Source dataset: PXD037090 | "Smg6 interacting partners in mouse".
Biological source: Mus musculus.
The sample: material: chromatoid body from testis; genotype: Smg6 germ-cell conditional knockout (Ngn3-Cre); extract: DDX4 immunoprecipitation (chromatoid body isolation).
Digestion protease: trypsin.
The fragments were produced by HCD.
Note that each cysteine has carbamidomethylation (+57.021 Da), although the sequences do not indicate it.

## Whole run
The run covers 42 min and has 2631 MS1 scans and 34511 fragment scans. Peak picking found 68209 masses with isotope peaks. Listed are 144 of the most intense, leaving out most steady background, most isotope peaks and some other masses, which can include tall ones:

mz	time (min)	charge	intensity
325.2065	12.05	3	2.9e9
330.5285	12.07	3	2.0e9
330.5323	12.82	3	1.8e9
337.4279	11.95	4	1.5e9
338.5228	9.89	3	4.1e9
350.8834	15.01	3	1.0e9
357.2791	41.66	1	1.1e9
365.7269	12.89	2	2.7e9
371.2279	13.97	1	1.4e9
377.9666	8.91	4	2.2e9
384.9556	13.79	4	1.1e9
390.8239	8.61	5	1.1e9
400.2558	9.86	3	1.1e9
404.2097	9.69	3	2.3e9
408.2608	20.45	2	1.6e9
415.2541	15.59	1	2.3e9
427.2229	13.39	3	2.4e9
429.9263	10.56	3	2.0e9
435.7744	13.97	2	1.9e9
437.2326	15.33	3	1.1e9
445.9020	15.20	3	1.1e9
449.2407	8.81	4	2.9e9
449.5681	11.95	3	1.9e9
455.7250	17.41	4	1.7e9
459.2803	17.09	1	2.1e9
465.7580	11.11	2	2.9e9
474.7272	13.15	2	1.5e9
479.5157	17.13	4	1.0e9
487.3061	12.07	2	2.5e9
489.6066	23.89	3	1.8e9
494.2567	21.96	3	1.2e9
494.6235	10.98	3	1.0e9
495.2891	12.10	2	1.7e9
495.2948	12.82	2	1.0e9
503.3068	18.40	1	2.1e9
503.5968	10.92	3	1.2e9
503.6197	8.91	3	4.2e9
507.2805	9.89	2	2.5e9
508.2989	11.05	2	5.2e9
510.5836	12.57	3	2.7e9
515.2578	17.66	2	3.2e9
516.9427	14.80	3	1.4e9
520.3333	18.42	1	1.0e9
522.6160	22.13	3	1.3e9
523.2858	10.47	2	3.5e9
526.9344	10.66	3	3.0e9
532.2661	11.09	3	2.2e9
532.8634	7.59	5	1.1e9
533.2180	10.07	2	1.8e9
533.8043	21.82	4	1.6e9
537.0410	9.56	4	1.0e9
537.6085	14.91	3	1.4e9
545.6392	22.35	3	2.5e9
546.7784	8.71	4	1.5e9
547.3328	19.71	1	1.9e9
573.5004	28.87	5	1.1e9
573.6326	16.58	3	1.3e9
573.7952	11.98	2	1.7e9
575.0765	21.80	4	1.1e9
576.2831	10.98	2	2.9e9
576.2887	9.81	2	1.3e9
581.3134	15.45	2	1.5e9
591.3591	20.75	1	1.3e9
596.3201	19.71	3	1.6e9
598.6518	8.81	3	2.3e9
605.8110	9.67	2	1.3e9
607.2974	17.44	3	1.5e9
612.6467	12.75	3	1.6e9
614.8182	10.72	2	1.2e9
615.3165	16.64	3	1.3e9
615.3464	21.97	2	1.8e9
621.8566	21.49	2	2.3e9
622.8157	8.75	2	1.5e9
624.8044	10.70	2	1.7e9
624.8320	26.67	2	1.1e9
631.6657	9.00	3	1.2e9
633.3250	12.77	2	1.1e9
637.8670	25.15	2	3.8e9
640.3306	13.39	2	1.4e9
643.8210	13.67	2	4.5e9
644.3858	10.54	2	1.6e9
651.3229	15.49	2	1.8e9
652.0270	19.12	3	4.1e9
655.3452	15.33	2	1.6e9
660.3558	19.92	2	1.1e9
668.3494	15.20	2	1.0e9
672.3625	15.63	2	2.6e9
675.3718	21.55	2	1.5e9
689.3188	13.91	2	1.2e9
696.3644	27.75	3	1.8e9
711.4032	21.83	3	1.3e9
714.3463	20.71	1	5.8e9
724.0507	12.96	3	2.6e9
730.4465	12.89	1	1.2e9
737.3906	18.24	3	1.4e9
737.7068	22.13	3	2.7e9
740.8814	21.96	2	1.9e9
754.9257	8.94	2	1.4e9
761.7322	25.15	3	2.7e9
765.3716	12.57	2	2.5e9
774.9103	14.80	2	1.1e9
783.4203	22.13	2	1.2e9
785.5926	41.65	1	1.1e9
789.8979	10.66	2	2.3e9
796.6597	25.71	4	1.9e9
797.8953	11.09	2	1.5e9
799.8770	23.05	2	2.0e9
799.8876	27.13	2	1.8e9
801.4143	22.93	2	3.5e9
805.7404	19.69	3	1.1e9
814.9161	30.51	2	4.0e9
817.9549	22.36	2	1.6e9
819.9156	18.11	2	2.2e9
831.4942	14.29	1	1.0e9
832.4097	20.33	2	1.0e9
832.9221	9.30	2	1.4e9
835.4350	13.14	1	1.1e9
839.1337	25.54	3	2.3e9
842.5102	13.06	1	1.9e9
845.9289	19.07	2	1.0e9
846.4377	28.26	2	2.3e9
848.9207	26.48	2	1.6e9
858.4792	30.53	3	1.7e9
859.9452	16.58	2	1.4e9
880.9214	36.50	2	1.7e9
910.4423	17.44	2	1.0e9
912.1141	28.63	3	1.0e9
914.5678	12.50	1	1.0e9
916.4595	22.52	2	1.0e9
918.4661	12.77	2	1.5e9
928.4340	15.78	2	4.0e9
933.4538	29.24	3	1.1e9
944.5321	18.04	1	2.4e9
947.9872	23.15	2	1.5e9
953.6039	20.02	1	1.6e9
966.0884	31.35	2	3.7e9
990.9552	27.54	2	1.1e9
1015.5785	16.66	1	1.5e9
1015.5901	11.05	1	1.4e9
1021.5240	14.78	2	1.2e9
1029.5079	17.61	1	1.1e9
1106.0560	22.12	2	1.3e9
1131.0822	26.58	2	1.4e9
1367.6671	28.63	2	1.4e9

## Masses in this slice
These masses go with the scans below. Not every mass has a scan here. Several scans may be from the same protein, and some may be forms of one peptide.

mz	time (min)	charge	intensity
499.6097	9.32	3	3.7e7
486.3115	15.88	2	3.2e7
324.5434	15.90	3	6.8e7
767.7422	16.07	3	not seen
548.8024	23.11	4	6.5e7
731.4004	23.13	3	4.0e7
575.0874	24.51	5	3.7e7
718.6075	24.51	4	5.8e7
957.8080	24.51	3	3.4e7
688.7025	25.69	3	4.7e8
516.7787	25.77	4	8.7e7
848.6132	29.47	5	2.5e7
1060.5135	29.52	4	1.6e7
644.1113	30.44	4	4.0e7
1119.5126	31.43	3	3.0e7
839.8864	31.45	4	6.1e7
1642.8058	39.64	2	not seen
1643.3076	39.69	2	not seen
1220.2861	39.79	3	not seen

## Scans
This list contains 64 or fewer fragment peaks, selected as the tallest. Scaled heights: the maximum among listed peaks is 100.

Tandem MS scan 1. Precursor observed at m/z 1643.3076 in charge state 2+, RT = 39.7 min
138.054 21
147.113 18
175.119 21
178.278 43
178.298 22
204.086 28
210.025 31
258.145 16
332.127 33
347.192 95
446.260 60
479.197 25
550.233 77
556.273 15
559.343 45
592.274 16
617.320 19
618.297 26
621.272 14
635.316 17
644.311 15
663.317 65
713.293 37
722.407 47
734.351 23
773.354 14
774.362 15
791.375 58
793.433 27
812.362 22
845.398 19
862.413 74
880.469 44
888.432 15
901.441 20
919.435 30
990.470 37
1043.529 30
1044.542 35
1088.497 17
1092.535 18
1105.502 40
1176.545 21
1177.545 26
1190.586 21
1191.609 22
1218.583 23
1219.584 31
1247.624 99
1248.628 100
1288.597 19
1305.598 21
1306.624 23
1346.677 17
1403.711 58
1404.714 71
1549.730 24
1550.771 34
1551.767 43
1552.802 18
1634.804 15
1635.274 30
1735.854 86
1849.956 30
Putative peptide: AFMEALQAGADISMIGQFGVGFYSAYLVAEK selected as M+1
Match probability: 99%
Protein: Heat shock protein HSP 90-alpha (Hsp90aa1, P07901) (or a close relative)
Interpreted peaks: 147.113 (y1), 258.145 (y2-H2O), 332.127 (int MEA), 347.192 (y3), 446.260 (y4), 479.197 (b4), 550.233 (b5), 559.343 (y5), 635.316 (a6), 663.317 (b6), 722.407 (y6), 773.354 (b7-H2O), 774.362 (b7-NH3), 791.375 (b7), 793.433 (y7), 845.398 (b8-NH3), 862.413 (b8), 880.469 (y8), 901.441 (b9-H2O), 919.435 (b9), 990.470 (b10), 1043.529 (y9), 1105.502 (b11), 1190.586 (y10), 1218.583 (b12), 1219.584 (b12 isotope), 1247.624 (y11), 1248.628 (y11 isotope), 1288.597 (b13-NH3), 1305.598 (b13), 1346.677 (y12), 1403.711 (y13), 1404.714 (y13 isotope), 1549.730 (b15), 1550.771 (y14), 1551.767 (y14 isotope), 1735.854 (y16)

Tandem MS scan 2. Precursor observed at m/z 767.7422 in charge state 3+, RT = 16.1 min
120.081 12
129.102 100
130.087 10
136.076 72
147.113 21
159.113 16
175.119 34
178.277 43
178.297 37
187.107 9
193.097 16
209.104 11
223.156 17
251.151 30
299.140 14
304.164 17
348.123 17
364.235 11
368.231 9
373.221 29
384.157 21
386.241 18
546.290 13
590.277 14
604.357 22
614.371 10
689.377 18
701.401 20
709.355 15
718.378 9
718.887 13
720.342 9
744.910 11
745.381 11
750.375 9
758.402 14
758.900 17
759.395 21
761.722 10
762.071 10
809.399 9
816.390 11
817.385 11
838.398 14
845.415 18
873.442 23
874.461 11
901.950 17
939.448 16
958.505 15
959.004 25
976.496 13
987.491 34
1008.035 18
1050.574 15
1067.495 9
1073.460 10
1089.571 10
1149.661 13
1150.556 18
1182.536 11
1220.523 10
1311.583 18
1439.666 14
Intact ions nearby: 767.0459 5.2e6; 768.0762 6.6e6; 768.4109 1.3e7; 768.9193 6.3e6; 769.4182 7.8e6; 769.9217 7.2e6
Putative peptide: GTKVILHLKEDQTEYLEER
Match probability: 99%
Protein: Heat shock protein HSP 90-alpha (Hsp90aa1, P07901) (or a close relative)
Interpreted peaks: 136.076 (imm Y), 175.119 (y1), 304.164 (y2), 364.235 (int ILH), 368.231 (b4-H2O), 386.241 (b4), 546.290 (y4), 709.355 (y5), 720.342 (y11++), 762.071 (p-NH3+++), 838.398 (y6), 845.415 (y13++), 901.950 (y14++), 939.448 (y7), 958.505 (y15++), 959.004 (y15++ isotope), 1008.035 (y16++), 1067.495 (y8), 1182.536 (y9), 1311.583 (y10), 1439.666 (y11)

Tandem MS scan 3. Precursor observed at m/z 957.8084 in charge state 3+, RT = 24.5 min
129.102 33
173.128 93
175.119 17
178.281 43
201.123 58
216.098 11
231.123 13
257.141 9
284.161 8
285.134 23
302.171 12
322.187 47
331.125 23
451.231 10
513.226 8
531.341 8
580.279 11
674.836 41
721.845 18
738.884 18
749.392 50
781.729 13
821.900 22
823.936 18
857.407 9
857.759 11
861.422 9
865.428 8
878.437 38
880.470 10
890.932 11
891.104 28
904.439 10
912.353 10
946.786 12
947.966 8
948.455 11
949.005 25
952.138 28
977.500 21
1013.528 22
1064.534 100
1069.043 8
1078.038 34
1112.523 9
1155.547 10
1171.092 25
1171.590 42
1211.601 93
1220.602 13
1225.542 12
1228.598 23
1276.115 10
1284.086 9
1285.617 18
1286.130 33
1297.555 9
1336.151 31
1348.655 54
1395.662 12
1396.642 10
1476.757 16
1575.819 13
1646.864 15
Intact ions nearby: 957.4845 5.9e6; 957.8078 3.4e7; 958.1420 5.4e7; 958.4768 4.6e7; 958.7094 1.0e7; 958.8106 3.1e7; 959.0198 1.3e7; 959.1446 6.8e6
Putative peptide: SLTNDWEEHLAVKHFSVEGQLEFR
Match probability: 99%
Protein: Heat shock protein HSP 90-alpha (Hsp90aa1, P07901)
Interpreted peaks: 173.128 (a2), 175.119 (y1), 201.123 (b2), 216.098 (int TN), 257.141 (int HF-CO), 284.161 (b3-H2O), 285.134 (int HF), 302.171 (b3), 322.187 (y2), 331.125 (int TND), 451.231 (y3), 513.226 (b5-H2O), 674.836 (y11++), 738.884 (y12++), 749.392 (y6), 821.900 (b14-H2O++), 823.936 (y14++), 861.422 (y7-NH3), 878.437 (y7), 880.470 (y15++), 891.104 (y22+++), 904.439 (b15++), 947.966 (b16++), 949.005 (y16++), 952.138 (p-NH3+++), 977.500 (y8), 1013.528 (y17++), 1064.534 (y9), 1069.043 (y18-H2O++), 1078.038 (y18++), 1171.092 (y19++), 1171.590 (y19++ isotope), 1211.601 (y10), 1225.542 (b10), 1228.598 (y20++), 1285.617 (y21++), 1286.130 (y21++ isotope), 1336.151 (y22++), 1348.655 (y11), 1395.662 (b12), 1476.757 (y12), 1575.819 (y13), 1646.864 (y14)

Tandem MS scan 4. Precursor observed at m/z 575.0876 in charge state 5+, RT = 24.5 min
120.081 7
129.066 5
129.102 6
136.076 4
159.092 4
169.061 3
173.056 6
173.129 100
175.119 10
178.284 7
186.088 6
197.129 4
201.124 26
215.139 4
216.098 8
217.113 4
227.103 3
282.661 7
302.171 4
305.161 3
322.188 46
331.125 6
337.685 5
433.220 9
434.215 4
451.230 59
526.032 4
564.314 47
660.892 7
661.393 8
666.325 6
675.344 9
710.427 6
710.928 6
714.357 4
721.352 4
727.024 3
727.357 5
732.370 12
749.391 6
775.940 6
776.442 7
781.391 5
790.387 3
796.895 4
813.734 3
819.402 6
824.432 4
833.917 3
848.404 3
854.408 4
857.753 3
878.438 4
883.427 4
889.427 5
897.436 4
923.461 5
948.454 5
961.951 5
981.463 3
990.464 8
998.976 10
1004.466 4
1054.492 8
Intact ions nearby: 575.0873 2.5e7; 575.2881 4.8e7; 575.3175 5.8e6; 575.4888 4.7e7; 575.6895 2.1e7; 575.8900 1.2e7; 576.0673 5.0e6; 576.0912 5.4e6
Same neutral mass as scan 3, at another charge and at about the same time. The peaks in common include that scan's b2, b3, y1, y2, y3, y6 and y7.
Putative peptide: SLTNDWEEHLAVKHFSVEGQLEFR
Match probability: 90%
Protein: Heat shock protein HSP 90-alpha (Hsp90aa1, P07901)
Interpreted peaks: 120.081 (imm F), 159.092 (imm W), 173.129 (a2), 175.119 (y1), 186.088 (int GQ), 197.129 (int LT-H2O), 201.124 (b2), 215.139 (int LT), 216.098 (int TN), 217.113 (y3-H2O++), 282.661 (y4++), 302.171 (b3), 305.161 (y2-NH3), 322.188 (y2), 331.125 (int TND), 337.685 (y5-H2O++), 433.220 (y3-H2O), 451.230 (y3), 564.314 (y4), 666.325 (y11-NH3++), 675.344 (y5-NH3), 727.357 (b19+++), 732.370 (y6-NH3), 749.391 (y6), 819.402 (y20+++), 878.438 (y7)

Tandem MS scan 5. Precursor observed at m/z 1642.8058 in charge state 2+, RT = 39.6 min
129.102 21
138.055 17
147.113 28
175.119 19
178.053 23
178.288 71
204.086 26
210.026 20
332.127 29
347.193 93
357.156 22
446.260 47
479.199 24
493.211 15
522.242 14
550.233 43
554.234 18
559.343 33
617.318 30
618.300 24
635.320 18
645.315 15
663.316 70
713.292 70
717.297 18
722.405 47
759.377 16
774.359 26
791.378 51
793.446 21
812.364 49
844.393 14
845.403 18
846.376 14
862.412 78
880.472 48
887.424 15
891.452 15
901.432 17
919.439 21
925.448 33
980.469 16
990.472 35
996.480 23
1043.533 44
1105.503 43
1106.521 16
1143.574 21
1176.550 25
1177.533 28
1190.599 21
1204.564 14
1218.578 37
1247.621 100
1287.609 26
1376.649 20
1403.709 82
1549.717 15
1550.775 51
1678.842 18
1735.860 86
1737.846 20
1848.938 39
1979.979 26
Putative peptide: AFMEALQAGADISMIGQFGVGFYSAYLVAEK
Match probability: 99%
Protein: Heat shock protein HSP 90-alpha (Hsp90aa1, P07901) (or a close relative)
Interpreted peaks: 129.102 (y1-H2O), 147.113 (y1), 332.127 (int MEA), 347.193 (y3), 446.260 (y4), 479.199 (b4), 550.233 (b5), 559.343 (y5), 635.320 (a6), 645.315 (b6-H2O), 663.316 (b6), 722.405 (y6), 774.359 (b7-NH3), 791.378 (b7), 793.446 (y7), 844.393 (b8-H2O), 845.403 (b8-NH3), 862.412 (b8), 880.472 (y8), 901.432 (b9-H2O), 919.439 (b9), 990.472 (b10), 1043.533 (y9), 1105.503 (b11), 1190.599 (y10), 1218.578 (b12), 1247.621 (y11), 1287.609 (b13-H2O), 1403.709 (y13), 1549.717 (b15), 1550.775 (y14), 1678.842 (y15), 1735.860 (y16), 1848.938 (y17), 1979.979 (y18)

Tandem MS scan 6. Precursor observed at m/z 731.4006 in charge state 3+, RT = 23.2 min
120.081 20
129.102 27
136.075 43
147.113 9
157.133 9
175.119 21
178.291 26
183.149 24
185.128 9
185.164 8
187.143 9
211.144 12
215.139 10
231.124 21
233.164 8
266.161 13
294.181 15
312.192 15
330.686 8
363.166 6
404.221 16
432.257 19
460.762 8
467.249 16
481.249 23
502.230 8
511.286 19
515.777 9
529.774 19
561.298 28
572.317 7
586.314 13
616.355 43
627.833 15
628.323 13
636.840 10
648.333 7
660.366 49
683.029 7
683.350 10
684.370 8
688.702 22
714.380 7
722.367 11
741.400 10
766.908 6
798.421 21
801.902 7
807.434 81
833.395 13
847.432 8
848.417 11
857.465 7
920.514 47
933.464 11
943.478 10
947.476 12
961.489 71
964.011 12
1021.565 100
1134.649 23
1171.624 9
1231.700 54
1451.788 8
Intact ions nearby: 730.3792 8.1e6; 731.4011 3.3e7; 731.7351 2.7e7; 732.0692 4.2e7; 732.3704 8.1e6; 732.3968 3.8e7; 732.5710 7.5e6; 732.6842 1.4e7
Putative peptide: KHSQFIGYPITLFVEKER
Match probability: 99%
Protein: Heat shock protein HSP 90-alpha (Hsp90aa1, P07901)
Interpreted peaks: 120.081 (imm F), 136.075 (imm Y), 175.119 (y1), 183.149 (int PI-CO), 187.143 (int IT-CO), 211.144 (int PI), 215.139 (int IT), 266.161 (b2), 294.181 (int PIT-H2O), 312.192 (int PIT), 330.686 (y5++), 363.166 (int SQF), 404.221 (y6++), 432.257 (y3), 460.762 (y7++), 481.249 (b4), 511.286 (y8++), 529.774 (b9++), 561.298 (y4), 586.314 (b10++), 616.355 (y10++), 627.833 (b11-H2O++), 628.323 (b5), 636.840 (b11++), 660.366 (y5), 684.370 (b12-H2O++), 688.702 (y17+++), 741.400 (b6), 766.908 (b13++), 798.421 (b7), 807.434 (y6), 920.514 (y7), 943.478 (b8-H2O), 961.489 (b8), 964.011 (y16++), 1021.565 (y8), 1134.649 (y9), 1171.624 (b10), 1231.700 (y10), 1451.788 (y12)

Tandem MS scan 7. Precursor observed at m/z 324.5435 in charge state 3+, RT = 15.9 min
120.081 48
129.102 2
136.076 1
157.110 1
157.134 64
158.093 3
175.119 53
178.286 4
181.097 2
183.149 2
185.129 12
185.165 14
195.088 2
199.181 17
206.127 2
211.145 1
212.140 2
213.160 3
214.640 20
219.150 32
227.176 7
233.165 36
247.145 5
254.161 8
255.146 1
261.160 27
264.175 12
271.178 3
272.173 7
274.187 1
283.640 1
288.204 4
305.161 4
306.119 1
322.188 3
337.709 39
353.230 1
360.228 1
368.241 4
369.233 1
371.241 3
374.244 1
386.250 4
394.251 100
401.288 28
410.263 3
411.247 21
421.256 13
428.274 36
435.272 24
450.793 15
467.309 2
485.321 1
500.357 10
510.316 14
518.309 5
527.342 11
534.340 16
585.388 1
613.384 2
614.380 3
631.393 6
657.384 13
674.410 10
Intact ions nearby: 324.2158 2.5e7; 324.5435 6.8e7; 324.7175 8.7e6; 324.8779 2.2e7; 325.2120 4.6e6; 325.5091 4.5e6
Putative peptide: ALLFVPRR
Match probability: 99%
Protein: Heat shock protein HSP 90-alpha (Hsp90aa1, P07901)
Interpreted peaks: 120.081 (imm F), 157.110 (y1-H2O), 157.134 (a2), 158.093 (y1-NH3), 175.119 (y1), 185.129 (b2), 199.181 (int LL-CO), 206.127 (y3-NH3++), 214.640 (y3++), 219.150 (int FV-CO), 227.176 (int LL), 233.165 (int LF-CO), 247.145 (int FV), 254.161 (int PR), 261.160 (int LF), 264.175 (y4++), 337.709 (y5++), 353.230 (int VPR), 360.228 (int LFV), 374.244 (int LLF), 394.251 (y6++), 410.263 (y3-H2O), 411.247 (y3-NH3), 428.274 (y3), 450.793 (y7++), 510.316 (y4-NH3), 527.342 (y4), 657.384 (y5-NH3), 674.410 (y5)

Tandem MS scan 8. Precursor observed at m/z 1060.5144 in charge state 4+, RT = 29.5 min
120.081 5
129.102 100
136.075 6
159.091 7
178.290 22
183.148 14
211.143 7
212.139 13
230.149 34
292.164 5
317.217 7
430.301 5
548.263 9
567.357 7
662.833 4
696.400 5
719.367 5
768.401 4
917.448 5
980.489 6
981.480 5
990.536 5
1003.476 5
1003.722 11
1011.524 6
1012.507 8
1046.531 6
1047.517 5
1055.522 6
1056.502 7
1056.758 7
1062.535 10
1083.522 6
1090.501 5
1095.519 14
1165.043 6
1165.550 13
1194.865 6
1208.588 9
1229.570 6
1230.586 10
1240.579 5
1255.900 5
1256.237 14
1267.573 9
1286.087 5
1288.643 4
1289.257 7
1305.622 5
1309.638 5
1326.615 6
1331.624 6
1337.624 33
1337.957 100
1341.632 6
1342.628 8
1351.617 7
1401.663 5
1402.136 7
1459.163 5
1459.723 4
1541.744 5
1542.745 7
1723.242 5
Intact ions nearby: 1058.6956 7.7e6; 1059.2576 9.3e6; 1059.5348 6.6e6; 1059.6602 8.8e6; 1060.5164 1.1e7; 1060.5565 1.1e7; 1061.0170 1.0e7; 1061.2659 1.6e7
Putative peptide: TKPIWTRNPDDITNEEYGEFYKSLTNDWEEHLAVK
Match probability: 90%
Protein: Heat shock protein HSP 90-alpha (Hsp90aa1, P07901)
Interpreted peaks: 120.081 (imm F), 129.102 (y1-H2O), 136.075 (imm Y), 159.091 (imm W), 212.139 (b2-H2O), 230.149 (b2), 317.217 (y3), 430.301 (y4), 567.357 (y5), 662.833 (b11++), 696.400 (y6), 719.367 (b12++), 981.480 (y16-H2O++), 1011.524 (y8), 1083.522 (y18++), 1165.043 (y19++), 1165.550 (y19++ isotope), 1229.570 (y20++), 1240.579 (y10), 1341.632 (y11), 1342.628 (y11 isotope), 1401.663 (y23++), 1541.744 (y13), 1542.745 (y13 isotope)

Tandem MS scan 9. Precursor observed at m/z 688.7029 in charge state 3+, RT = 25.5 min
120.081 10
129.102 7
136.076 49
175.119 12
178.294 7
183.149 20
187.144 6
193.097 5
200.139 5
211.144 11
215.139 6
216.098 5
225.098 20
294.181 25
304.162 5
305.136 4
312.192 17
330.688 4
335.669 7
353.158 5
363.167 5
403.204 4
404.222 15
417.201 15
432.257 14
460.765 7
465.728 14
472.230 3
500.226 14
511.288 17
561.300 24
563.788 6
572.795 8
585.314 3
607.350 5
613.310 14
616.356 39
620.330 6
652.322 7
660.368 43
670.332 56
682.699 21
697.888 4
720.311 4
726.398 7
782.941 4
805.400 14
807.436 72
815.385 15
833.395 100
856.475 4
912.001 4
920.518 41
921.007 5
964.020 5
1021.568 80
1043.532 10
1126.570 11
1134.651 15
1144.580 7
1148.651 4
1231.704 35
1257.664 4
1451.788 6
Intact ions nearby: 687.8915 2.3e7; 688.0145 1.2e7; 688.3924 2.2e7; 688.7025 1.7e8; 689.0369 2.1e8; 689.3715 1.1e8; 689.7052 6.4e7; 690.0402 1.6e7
Relative to scan 6, the neutral mass is about 128.09 Da lighter. Shared peaks include that scan's y7++, y8, y8++, y9, y10, y10++, y12 and y16++. Moved by the same mass: that scan's b4 to 353.158 (b3 here), b5 to 500.226 (b4 here), b6 to 613.310 (b5 here), b7 to 670.332 (b6 here), b8 to 833.395 (b7 here).
Putative peptide: HSQFIGYPITLFVEKER
Match probability: 99%
Protein: Heat shock protein HSP 90-alpha (Hsp90aa1, P07901)
Interpreted peaks: 120.081 (imm F), 136.076 (imm Y), 175.119 (y1), 183.149 (int PI-CO), 187.144 (int IT-CO), 211.144 (int PI), 215.139 (int IT), 216.098 (int SQ), 225.098 (b2), 294.181 (int PIT-H2O), 304.162 (y2), 312.192 (int PIT), 330.688 (y5++), 335.669 (b6++), 353.158 (b3), 363.167 (int SQF), 404.222 (y6++), 417.201 (b7++), 432.257 (y3), 460.765 (y7++), 465.728 (b8++), 472.230 (a4), 500.226 (b4), 511.288 (y8++), 561.300 (y4), 563.788 (b10-H2O++), 572.795 (b10++), 585.314 (a5), 607.350 (y10-H2O++), 613.310 (b5), 616.356 (y10++), 620.330 (b11-H2O++), 652.322 (b6-H2O), 660.368 (y5), 670.332 (b6), 682.699 (p-H2O+++), 697.888 (y11++), 726.398 (y12++), 782.941 (y13++), 805.400 (a7), 807.436 (y6), 815.385 (b7-H2O), 833.395 (b7), 856.475 (y14++), 920.518 (y7), 964.020 (y16++), 1021.568 (y8), 1043.532 (b9), 1126.570 (b10-H2O), 1134.651 (y9), 1144.580 (b10), 1231.704 (y10), 1257.664 (b11), 1451.788 (y12)

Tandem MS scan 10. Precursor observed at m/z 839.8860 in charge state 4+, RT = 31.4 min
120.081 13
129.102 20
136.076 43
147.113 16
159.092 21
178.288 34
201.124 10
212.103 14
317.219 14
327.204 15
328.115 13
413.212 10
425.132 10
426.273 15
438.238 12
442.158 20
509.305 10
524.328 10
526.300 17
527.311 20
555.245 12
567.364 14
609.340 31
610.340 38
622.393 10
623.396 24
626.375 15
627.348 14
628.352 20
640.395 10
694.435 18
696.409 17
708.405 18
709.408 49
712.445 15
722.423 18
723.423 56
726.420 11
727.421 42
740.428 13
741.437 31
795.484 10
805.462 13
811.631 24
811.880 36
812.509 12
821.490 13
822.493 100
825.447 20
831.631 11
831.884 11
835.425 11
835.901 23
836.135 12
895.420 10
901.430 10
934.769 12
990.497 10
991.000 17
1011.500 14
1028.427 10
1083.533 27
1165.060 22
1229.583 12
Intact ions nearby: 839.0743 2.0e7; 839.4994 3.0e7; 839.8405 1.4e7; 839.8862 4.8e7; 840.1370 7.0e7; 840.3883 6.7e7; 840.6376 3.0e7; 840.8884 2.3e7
Against scan 8, the neutral mass is about 882.51 Da lighter. Recurring here: scan 8's y3, y5, y6, y18++, y19++ and y20++.
Putative peptide: NPDDITNEEYGEFYKSLTNDWEEHLAVK
Match probability: 90%
Protein: Heat shock protein HSP 90-alpha (Hsp90aa1, P07901)
Interpreted peaks: 120.081 (imm F), 129.102 (y1-H2O), 136.076 (imm Y), 147.113 (y1), 159.092 (imm W), 212.103 (b2), 317.219 (y3), 328.115 (int PDD), 425.132 (b4-NH3), 442.158 (b4), 555.245 (b5), 567.364 (y5), 696.409 (y6), 825.447 (y7), 835.425 (y14++), 934.769 (y23+++), 990.497 (y16++), 991.000 (y16++ isotope), 1028.427 (b9), 1083.533 (y18++), 1165.060 (y19++), 1229.583 (y20++)

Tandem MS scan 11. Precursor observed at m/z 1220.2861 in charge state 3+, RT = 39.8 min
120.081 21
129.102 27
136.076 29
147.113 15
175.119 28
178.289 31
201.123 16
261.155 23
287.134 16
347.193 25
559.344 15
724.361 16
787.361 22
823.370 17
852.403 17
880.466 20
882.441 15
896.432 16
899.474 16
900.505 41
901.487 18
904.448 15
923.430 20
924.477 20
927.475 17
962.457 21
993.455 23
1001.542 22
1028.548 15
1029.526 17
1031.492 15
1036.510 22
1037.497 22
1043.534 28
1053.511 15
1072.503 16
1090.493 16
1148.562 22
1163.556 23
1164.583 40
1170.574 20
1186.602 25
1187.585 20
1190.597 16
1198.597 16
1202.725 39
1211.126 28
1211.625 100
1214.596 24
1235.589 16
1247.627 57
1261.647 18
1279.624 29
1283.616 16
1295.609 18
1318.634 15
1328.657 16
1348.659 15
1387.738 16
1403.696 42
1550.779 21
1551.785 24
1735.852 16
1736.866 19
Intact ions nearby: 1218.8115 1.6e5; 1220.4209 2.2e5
Putative peptide: SGTKAFMEALQAGADISMIGQFGVGFYSAYLVAEK selected as M+1
Match probability: 90%
Protein: Heat shock protein HSP 90-alpha (Hsp90aa1, P07901) (or a close relative)
Interpreted peaks: 120.081 (imm F), 129.102 (y1-H2O), 136.076 (imm Y), 147.113 (y1), 347.193 (y3), 559.344 (y5), 852.403 (b8), 880.466 (y8), 896.432 (b18-H2O++), 923.430 (b9), 1036.510 (b10), 1043.534 (y9), 1164.583 (b11), 1190.597 (y10), 1235.589 (b12), 1247.627 (y11), 1403.696 (y13), 1550.779 (y14), 1551.785 (y14 isotope), 1735.852 (y16), 1736.866 (y16 isotope)

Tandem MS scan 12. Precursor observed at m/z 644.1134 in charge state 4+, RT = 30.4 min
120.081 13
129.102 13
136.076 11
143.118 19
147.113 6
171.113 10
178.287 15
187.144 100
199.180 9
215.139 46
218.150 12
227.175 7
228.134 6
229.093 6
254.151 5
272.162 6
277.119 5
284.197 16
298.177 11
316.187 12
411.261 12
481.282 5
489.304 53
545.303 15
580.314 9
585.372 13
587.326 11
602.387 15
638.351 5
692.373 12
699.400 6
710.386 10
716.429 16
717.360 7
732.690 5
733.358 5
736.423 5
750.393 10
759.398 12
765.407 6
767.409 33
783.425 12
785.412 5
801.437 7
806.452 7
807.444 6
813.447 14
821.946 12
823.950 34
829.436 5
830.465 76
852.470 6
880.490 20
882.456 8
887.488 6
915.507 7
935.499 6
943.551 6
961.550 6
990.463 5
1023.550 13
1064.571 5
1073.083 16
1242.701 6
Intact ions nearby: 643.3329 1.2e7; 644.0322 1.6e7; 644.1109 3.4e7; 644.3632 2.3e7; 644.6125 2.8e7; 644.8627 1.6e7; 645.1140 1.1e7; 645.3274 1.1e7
Putative peptide: TLTIVDTGIGMTKADLINNLGTIAK
Match probability: 50%
Runners-up: TLTLVDTGIGMTKADLINNLGTIAK - 50%
Mass alone cannot separate the I and L versions.
Protein: Heat shock protein HSP 90-alpha (Hsp90aa1, P07901) (or a close relative)
Interpreted peaks for the first candidate: 129.102 (y1-H2O), 143.118 (int GI-CO), 147.113 (y1), 171.113 (int GI), 187.144 (a2), 199.180 (int LI-CO), 215.139 (b2), 218.150 (y2), 227.175 (int LI), 228.134 (int IN), 229.093 (int NN), 254.151 (int TGI-H2O), 272.162 (int TGI), 298.177 (b3-H2O), 316.187 (b3), 411.261 (b4-H2O), 489.304 (y5), 602.387 (y6), 699.400 (y7-NH3), 716.429 (y7), 736.423 (y14++), 750.393 (b15-H2O++), 759.398 (b15++), 783.425 (b8-H2O), 801.437 (b8), 813.447 (y8-NH3), 821.946 (y16-NH3++), 830.465 (y8), 915.507 (y18++), 943.551 (y9), 1023.550 (y20++), 1064.571 (y21-NH3++), 1073.083 (y21++), 1242.701 (y12)

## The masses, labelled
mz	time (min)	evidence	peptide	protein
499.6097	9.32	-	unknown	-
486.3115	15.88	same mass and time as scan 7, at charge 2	ALLFVPRR	Hsp90aa1
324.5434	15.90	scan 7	ALLFVPRR	Hsp90aa1
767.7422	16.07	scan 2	GTKVILHLKEDQTEYLEER	Hsp90aa1 (or a close relative)
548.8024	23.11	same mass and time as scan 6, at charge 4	KHSQFIGYPITLFVEKER	Hsp90aa1
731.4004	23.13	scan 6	KHSQFIGYPITLFVEKER	Hsp90aa1
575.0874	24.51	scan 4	SLTNDWEEHLAVKHFSVEGQLEFR	Hsp90aa1
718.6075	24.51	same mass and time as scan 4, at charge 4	SLTNDWEEHLAVKHFSVEGQLEFR	Hsp90aa1
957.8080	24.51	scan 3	SLTNDWEEHLAVKHFSVEGQLEFR	Hsp90aa1
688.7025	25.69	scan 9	HSQFIGYPITLFVEKER	Hsp90aa1
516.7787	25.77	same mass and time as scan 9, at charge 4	HSQFIGYPITLFVEKER	Hsp90aa1
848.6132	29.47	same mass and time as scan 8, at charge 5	TKPIWTRNPDDITNEEYGEFYKSLTNDWEEHLAVK	Hsp90aa1
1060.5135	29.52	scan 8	TKPIWTRNPDDITNEEYGEFYKSLTNDWEEHLAVK	Hsp90aa1
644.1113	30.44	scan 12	TLTIVDTGIGMTKADLINNLGTIAK (I or L uncertain)	Hsp90aa1 (or a close relative)
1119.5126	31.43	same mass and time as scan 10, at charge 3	NPDDITNEEYGEFYKSLTNDWEEHLAVK	Hsp90aa1
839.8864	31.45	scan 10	NPDDITNEEYGEFYKSLTNDWEEHLAVK	Hsp90aa1
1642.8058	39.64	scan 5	AFMEALQAGADISMIGQFGVGFYSAYLVAEK	Hsp90aa1 (or a close relative)
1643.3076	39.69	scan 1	AFMEALQAGADISMIGQFGVGFYSAYLVAEK selected as M+1	Hsp90aa1 (or a close relative)
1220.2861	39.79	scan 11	SGTKAFMEALQAGADISMIGQFGVGFYSAYLVAEK selected as M+1	Hsp90aa1 (or a close relative)

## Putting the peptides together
- Scans 1, 2, 3, 4, 5, 6, 7, 8, 9, 10, 11 and 12: 10 peptides of Heat shock protein HSP 90-alpha (Hsp90aa1, P07901). These scans cover residues 88-147, 183-201, 209-226 and 294-347 of its 733 residues. 4 of the peptides could also come from a close relative.